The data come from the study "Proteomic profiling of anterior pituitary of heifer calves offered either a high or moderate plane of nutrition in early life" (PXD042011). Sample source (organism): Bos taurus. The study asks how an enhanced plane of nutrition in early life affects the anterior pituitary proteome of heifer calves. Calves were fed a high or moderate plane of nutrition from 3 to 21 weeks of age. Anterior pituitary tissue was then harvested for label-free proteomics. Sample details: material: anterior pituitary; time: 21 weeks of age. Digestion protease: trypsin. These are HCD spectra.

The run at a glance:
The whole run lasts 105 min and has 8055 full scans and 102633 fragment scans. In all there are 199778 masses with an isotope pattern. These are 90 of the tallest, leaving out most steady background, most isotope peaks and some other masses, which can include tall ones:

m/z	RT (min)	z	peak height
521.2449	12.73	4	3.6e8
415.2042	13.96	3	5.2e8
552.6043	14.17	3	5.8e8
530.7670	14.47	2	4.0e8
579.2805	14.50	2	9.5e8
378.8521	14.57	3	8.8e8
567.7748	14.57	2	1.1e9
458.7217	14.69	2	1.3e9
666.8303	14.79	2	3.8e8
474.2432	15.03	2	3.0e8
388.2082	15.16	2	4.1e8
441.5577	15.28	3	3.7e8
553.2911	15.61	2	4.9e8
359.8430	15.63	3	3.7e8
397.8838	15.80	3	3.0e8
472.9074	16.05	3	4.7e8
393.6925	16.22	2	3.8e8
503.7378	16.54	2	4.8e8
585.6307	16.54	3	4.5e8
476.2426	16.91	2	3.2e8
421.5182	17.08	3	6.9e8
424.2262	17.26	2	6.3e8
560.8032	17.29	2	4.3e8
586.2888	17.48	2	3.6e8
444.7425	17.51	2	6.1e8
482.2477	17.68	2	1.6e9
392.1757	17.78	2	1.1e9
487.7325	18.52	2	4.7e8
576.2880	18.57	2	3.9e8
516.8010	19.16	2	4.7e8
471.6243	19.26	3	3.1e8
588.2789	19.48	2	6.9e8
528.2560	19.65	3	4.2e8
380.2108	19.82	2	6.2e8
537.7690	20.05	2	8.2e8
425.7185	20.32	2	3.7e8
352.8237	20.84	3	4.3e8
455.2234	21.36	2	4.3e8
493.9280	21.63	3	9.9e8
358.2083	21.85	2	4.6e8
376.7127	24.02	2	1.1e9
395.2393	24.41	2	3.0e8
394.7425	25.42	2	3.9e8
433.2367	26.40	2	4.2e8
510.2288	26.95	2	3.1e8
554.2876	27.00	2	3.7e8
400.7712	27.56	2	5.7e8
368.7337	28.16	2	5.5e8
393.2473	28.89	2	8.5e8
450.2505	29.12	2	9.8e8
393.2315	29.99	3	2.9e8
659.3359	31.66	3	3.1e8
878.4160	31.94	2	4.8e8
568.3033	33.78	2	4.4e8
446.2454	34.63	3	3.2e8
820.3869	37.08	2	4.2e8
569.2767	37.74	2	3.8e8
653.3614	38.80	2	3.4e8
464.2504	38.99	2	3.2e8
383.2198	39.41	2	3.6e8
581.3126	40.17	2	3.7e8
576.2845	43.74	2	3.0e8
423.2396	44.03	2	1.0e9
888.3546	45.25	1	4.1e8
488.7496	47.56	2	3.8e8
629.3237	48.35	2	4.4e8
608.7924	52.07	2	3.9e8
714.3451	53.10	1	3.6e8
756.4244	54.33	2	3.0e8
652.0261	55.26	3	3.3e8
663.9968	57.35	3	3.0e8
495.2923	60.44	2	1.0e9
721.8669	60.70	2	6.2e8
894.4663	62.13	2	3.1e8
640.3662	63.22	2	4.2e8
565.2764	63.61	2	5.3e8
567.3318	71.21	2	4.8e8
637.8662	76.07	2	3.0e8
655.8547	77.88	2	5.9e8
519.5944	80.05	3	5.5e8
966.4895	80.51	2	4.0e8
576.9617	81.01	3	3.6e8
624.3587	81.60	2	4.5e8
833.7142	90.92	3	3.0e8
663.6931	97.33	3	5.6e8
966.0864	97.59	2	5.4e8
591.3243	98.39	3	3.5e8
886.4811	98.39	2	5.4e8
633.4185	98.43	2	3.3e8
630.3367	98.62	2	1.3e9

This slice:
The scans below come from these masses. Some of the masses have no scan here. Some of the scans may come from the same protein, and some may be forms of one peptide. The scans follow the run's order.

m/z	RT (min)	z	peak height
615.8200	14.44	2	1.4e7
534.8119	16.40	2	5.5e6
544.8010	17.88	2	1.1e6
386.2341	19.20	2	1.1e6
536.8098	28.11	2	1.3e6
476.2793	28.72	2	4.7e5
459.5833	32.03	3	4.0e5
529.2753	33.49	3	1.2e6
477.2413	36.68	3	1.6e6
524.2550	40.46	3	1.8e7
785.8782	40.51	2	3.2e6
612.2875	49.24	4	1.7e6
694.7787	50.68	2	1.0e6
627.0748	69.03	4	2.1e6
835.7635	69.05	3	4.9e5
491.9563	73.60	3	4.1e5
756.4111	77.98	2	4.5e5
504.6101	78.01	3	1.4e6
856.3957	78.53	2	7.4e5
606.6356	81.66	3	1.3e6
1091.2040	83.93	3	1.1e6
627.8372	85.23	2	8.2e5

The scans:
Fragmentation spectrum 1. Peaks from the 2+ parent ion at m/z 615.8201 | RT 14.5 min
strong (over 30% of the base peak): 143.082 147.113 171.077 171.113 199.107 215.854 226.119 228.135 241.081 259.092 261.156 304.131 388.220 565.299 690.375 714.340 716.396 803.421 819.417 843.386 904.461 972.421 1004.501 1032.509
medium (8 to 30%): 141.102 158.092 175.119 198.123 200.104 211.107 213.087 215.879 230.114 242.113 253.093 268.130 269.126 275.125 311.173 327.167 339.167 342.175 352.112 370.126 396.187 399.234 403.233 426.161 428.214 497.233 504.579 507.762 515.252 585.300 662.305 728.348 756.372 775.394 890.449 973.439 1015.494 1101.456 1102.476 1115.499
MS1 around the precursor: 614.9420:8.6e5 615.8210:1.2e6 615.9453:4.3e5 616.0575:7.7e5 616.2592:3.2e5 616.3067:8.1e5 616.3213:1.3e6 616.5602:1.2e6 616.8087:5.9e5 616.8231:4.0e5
Peptide: TPQTSPTASVNK - very strong
Fragment annotation:
y1	147.113
a2	171.113
b2	199.107
y2	261.156
b3	327.167
b4	428.214
b5-H2O	497.233
y10-H2O^2+	507.762
b5	515.252
y11^2+	565.299
y7	716.396
y8	803.421
y9	904.461
y10-NH3	1015.494

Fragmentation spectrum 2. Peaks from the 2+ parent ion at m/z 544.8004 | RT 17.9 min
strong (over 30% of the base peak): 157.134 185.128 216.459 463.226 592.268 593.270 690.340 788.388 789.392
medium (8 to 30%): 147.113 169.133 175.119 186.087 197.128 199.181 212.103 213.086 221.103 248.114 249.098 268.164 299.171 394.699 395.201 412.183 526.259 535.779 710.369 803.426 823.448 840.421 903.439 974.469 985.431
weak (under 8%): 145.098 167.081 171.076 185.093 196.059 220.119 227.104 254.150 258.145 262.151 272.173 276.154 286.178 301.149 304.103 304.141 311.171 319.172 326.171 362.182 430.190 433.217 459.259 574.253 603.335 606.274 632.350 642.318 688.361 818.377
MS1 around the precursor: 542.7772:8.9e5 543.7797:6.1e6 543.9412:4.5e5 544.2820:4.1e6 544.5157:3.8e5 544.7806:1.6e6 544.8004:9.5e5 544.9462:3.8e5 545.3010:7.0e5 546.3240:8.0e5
Peptide: none found

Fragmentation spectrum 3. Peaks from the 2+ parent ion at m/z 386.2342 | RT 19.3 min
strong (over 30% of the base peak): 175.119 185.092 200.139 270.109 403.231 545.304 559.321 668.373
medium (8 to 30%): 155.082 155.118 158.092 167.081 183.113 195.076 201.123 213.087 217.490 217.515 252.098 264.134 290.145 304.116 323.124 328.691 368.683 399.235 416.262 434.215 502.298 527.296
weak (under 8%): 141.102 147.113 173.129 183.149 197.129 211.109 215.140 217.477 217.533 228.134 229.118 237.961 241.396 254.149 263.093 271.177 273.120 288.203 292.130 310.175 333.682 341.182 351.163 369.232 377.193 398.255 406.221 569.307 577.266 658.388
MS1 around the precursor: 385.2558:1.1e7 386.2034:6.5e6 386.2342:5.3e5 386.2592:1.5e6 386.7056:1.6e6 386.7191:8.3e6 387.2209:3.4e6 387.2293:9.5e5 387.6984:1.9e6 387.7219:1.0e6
Peptide: unknown

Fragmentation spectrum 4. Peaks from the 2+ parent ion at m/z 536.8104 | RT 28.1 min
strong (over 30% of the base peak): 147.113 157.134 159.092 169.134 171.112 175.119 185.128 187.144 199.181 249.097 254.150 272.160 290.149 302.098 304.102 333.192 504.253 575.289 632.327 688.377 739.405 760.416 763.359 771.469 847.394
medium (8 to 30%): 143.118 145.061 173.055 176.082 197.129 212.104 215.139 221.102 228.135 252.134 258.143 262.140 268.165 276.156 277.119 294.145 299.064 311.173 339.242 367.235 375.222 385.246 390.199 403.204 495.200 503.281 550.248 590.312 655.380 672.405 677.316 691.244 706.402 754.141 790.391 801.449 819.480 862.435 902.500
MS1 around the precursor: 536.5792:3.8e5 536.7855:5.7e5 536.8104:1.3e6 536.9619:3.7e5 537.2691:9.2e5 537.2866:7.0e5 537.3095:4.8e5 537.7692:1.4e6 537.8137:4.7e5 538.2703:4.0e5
Peptide: VATILATGGNR - very strong
Fragment annotation:
a2	143.118
b2	171.112
y1	175.119
b3-H2O	254.150
b3	272.160
b4-H2O	367.235
b4	385.246
y4	403.204
y5	504.253
y6	575.289
y7	688.377
y8	801.449
y9	902.500
Probable second peptide in the scan: NPVMELNEK, charge 2, m/z 537.27; its peaks: y1 147.113, b2 212.104, y2 276.156, b3 311.173, y3 390.199, y4 503.281, y5 632.327, y7 862.435

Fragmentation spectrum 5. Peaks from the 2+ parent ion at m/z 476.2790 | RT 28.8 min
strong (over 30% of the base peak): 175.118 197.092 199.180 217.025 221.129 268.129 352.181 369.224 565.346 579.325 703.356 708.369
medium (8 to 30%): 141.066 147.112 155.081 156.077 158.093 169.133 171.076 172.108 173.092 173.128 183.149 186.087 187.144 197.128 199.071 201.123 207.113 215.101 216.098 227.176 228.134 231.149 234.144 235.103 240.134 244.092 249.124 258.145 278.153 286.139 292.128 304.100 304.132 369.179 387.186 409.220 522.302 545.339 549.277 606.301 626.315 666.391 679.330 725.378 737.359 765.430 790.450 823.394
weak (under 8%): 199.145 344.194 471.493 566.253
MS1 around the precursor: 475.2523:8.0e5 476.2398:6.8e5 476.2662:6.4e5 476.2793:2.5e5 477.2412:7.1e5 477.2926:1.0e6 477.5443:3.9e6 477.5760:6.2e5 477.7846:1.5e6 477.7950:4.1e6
Peptide: LLVTYQSK - strong
Fragment annotation:
y1	147.112
a2	199.180
b2	227.176
y2	234.144
y3-H2O	344.194
y5	626.315
y6	725.378

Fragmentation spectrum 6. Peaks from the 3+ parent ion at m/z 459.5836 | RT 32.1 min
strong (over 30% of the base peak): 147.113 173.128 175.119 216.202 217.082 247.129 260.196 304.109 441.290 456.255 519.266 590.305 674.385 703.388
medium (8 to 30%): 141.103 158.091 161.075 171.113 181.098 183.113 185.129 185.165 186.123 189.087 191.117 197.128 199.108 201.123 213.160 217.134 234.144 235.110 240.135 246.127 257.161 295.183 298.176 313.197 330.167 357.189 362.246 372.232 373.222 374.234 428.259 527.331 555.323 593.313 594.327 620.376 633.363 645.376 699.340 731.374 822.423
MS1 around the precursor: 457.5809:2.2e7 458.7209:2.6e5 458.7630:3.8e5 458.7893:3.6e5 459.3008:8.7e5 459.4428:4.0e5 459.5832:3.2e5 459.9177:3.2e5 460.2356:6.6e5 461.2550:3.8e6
Peptide: RAEVVPMYGVQK - strong
Fragment annotation:
y1	147.113
y2-H2O	257.161
b3	357.189
y3	374.234
a4	428.259
b4	456.255
a5	527.331
b5	555.323
y5	594.327
y7	822.423

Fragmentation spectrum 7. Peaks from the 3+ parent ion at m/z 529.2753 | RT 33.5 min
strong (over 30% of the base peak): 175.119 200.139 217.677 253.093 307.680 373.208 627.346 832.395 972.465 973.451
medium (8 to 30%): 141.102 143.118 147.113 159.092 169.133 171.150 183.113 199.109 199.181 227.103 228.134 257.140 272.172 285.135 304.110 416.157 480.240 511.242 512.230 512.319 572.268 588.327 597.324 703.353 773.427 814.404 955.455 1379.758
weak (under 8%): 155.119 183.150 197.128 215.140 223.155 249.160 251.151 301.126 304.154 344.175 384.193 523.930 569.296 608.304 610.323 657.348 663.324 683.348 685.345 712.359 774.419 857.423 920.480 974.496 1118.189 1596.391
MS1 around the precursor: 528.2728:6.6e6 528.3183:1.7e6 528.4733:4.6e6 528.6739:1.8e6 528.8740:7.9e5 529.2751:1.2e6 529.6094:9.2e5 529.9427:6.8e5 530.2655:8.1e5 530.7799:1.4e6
Peptide: RLIEDTEDWRPR - very strong
Fragment annotation:
immonium W	159.092
y1	175.119
y2	272.172
y4^2+	307.680
y7^2+	480.240
b4	512.319
y4-NH3	597.324
b5-NH3	610.323
b5	627.346
y5-NH3	712.359
b8	972.465
Probable second peptide in the scan: HFVGMLPEK, charge 2, m/z 529.28; its peaks: y1 147.113, b2 285.135, y3 373.208, b5 572.268, b6 685.345, y7 773.427

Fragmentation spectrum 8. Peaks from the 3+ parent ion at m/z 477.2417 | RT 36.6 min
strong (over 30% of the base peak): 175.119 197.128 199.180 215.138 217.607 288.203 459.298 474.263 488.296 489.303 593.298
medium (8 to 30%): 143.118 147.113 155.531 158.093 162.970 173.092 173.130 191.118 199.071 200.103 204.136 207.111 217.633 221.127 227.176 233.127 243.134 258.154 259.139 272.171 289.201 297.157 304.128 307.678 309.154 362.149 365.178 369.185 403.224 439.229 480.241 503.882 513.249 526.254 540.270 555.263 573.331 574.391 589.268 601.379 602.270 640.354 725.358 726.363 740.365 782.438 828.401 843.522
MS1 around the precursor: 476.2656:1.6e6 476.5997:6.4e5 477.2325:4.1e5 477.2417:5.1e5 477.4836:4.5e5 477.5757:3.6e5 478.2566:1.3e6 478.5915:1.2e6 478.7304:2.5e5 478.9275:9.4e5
Peptide: LIEDTEDWRPR - weak
Fragment annotation:
y1-NH3	158.093
y1	175.119
a2	199.180
b2	227.176
y2	272.171
y4^2+	307.678
y7^2+	480.241
y9^2+	602.270

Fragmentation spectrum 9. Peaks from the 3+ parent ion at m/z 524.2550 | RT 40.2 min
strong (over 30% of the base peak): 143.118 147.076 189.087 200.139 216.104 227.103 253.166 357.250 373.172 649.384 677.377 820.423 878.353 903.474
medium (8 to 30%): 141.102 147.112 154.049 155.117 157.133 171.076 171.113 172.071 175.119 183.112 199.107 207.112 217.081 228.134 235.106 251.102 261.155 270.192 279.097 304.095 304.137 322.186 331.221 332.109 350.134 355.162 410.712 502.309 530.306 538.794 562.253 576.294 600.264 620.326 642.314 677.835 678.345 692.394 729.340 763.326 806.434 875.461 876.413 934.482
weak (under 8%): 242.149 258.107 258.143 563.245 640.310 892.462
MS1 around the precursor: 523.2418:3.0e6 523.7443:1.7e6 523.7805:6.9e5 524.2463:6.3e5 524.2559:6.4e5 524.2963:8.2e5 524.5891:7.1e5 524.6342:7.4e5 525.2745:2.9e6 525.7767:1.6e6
Peptide: SEDYALPSYVDRR - strong
Fragment annotation:
y1	175.119
a2	189.087
b2	217.081
y2	331.221
b3	332.109
y9^2+	538.794
y10^2+	620.326
y11^2+	677.835
y7	892.462

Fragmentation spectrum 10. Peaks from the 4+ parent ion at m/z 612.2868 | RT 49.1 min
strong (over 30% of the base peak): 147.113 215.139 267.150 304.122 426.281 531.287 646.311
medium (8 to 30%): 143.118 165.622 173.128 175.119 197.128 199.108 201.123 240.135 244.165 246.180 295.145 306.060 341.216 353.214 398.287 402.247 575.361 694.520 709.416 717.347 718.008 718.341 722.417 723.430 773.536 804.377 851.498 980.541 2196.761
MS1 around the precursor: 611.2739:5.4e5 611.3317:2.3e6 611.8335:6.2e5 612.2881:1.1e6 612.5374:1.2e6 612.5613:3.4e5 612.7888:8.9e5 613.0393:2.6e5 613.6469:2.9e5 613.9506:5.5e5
Peptide: unknown

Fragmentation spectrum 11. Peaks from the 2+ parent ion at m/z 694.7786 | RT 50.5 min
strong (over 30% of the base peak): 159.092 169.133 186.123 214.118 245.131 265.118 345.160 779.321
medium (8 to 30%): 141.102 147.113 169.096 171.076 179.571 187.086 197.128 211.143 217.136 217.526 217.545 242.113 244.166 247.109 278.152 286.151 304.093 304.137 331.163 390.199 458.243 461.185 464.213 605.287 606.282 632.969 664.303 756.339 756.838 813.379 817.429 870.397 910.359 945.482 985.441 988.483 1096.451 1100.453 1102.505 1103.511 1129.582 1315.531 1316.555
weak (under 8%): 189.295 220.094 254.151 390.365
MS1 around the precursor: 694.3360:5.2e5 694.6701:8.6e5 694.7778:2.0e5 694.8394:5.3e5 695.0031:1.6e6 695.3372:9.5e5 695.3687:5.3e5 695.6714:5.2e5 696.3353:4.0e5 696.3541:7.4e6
Peptide: EYWMDAEGEMK - strong
Fragment annotation:
y1	147.113
immonium W	159.092
a2	265.118
y2	278.152
b3-H2O	461.185
y4	464.213
y6	664.303
y7	779.321
y8	910.359
y9	1096.451

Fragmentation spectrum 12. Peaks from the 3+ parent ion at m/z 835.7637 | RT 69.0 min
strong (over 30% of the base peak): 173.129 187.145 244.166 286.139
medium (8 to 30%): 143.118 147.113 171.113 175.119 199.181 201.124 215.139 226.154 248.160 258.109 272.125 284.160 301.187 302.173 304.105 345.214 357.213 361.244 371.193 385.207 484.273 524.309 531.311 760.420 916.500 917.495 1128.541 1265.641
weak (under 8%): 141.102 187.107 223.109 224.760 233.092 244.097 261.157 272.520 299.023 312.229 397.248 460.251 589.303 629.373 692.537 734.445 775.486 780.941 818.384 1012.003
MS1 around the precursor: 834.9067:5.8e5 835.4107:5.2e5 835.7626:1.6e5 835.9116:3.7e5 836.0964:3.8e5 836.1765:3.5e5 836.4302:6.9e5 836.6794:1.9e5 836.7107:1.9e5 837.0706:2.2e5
Peptide: IGDVVLSIDGISAHGMTHLEAQNK - strong
Fragment annotation:
a2	143.118
y1	147.113
b2	171.113
y2	261.157
b3	286.139
a4	357.213
b4	385.207
y4	460.251
b5	484.273
y5	589.303
y10	1128.541

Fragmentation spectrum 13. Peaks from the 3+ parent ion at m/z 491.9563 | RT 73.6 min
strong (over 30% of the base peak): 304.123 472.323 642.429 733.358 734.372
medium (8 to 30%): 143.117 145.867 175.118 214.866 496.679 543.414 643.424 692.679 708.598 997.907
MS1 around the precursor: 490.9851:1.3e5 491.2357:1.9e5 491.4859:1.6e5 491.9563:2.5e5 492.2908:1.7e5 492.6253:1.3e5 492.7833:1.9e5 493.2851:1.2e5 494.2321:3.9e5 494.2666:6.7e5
Peptide: YRAGLGDVGLALLR - strong
Fragment annotation:
y1	175.118
y4	472.323
y6	642.429
b7	733.358

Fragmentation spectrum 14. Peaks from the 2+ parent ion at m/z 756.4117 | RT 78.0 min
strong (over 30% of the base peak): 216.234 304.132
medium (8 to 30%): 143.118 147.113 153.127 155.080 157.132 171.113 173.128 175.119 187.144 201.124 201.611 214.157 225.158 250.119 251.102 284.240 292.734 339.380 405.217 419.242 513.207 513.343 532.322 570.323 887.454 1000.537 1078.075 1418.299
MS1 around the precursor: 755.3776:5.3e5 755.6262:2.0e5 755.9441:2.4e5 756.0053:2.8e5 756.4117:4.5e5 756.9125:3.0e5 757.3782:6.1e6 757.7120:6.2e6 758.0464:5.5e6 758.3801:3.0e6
Peptide: GIVQNLHSMLPFR - very strong
Fragment annotation:
a2	143.118
b2	171.113
y1	175.119
y3	419.242
y4	532.322
y7	887.454
y8	1000.537

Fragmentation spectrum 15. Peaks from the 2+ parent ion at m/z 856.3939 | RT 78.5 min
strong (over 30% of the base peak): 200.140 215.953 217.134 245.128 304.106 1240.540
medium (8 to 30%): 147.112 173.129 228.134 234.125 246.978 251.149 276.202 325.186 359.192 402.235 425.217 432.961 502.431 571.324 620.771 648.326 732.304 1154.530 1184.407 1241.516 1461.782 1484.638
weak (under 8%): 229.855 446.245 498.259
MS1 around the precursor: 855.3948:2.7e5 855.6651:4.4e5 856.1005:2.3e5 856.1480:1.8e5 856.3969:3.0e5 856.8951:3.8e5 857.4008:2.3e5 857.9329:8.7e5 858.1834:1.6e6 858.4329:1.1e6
Peptide: NLPFPTYFPDEDEK - strong
Fragment annotation:
y1	147.112
a2	200.140
b2	228.134
b3	325.186
y10^2+	620.771
y6	732.304
y10	1240.540
y12	1484.638

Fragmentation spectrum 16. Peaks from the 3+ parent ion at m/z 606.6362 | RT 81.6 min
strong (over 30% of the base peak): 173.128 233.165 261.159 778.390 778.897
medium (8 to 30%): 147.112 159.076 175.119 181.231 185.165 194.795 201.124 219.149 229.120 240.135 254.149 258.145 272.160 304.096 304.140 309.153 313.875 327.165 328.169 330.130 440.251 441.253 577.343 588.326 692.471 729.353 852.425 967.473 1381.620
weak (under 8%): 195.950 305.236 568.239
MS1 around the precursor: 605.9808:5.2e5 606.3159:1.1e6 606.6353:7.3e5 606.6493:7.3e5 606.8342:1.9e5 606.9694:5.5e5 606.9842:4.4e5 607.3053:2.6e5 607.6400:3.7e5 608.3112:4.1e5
Peptide: not identified

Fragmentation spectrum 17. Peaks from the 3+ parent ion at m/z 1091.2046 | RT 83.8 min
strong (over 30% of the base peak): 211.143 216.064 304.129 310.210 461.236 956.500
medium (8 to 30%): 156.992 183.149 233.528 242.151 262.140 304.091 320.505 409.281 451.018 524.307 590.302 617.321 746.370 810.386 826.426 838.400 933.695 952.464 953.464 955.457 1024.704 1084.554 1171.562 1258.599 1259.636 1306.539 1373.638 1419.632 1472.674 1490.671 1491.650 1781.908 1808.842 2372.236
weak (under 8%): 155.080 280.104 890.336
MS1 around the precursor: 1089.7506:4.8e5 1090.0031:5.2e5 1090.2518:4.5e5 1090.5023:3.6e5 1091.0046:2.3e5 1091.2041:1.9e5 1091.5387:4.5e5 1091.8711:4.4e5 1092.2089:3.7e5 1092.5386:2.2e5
Peptide: LQSFNSSEDSPNLAPLVVDSSQPLEGVAQDK - strong
Fragment annotation:
b2	242.151
y2	262.140
int(PLV)	310.210
int(PLVV)	409.281
y4	461.236
int(PLVVD)	524.307
b5	590.302
y6	617.321
y7	746.370
y9	956.500
y10	1084.554
b12	1306.539
y13	1373.638
b13	1419.632
b14-H2O	1472.674
b14	1490.671
y17	1781.908

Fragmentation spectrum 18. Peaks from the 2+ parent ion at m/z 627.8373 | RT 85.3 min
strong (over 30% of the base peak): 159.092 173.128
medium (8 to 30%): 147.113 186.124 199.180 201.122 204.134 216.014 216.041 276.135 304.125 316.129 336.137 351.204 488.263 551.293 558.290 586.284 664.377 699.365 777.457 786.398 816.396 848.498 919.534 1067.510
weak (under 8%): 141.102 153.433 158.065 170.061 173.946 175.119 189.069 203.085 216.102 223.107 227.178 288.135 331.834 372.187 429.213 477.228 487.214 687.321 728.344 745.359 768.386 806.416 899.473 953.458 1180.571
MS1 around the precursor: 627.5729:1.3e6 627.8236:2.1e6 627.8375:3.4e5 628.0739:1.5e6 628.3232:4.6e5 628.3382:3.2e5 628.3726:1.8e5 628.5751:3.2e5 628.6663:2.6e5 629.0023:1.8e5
Peptide: MGFAALLVNYR - very strong
Fragment annotation:
y1	175.119
b2	189.069
b3	336.137
y4	551.293
y5	664.377
y6	777.457
y7	848.498
b9-H2O	899.473
y8	919.534
Probable second peptide in the scan: TVGGKEDVIWELLNHAQEHFGK, charge 4, m/z 627.57; its peaks: y1 147.113, b2 201.122, y2 204.134, y3 351.204, y4 488.263, y6 745.359, b8 786.398, y7 816.396, y8 953.458

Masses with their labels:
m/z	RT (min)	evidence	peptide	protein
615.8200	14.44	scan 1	TPQTSPTASVNK	FAM169A
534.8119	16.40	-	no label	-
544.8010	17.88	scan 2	no label	-
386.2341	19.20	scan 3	no label	-
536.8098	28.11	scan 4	VATILATGGNR	GHITM
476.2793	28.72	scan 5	LLVTYQSK	LAMB3
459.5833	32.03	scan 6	RAEVVPMYGVQK	GHITM
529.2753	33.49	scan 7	RLIEDTEDWRPR	PDLIM5
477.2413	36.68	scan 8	LIEDTEDWRPR (only a guess)	PDLIM5, if the peptide is right
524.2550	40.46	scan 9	SEDYALPSYVDRR	COX4I1
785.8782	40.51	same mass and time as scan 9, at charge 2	SEDYALPSYVDRR	COX4I1
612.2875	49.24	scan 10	no label	-
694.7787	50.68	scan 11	EYWMDAEGEMK	SUB1
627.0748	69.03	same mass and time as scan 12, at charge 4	IGDVVLSIDGISAHGMTHLEAQNK	PDLIM5
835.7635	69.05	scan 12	IGDVVLSIDGISAHGMTHLEAQNK	PDLIM5
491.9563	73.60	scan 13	YRAGLGDVGLALLR	IBA57
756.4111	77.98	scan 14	GIVQNLHSMLPFR	CARKL
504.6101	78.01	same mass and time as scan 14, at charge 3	GIVQNLHSMLPFR	CARKL
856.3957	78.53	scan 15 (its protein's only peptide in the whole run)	NLPFPTYFPDEDEK	MRPL3 (rests on one peptide)
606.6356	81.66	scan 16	no label	-
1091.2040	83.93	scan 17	LQSFNSSEDSPNLAPLVVDSSQPLEGVAQDK	FAM169A
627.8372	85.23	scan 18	MGFAALLVNYR	APEH

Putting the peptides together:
- Scans 1 and 17: 2 peptides of Family with sequence similarity 169 member A (FAM169A, A0A3Q1LX85). These scans cover residues 372-383 and 473-503 of its 685 residues.
- Scans 4 and 6: 2 peptides of Growth hormone inducible transmembrane protein (GHITM, Q3SZK3). These scans cover residues 301-312 and 333-343 of its 345 residues.
- Scans 7 and 12: 2 peptides of PDZ and LIM domain 5 (PDLIM5, A0A3Q1N6S6). These scans cover residues 46-69 and 269-280 of its 601 residues. Scan 8 may belong here too.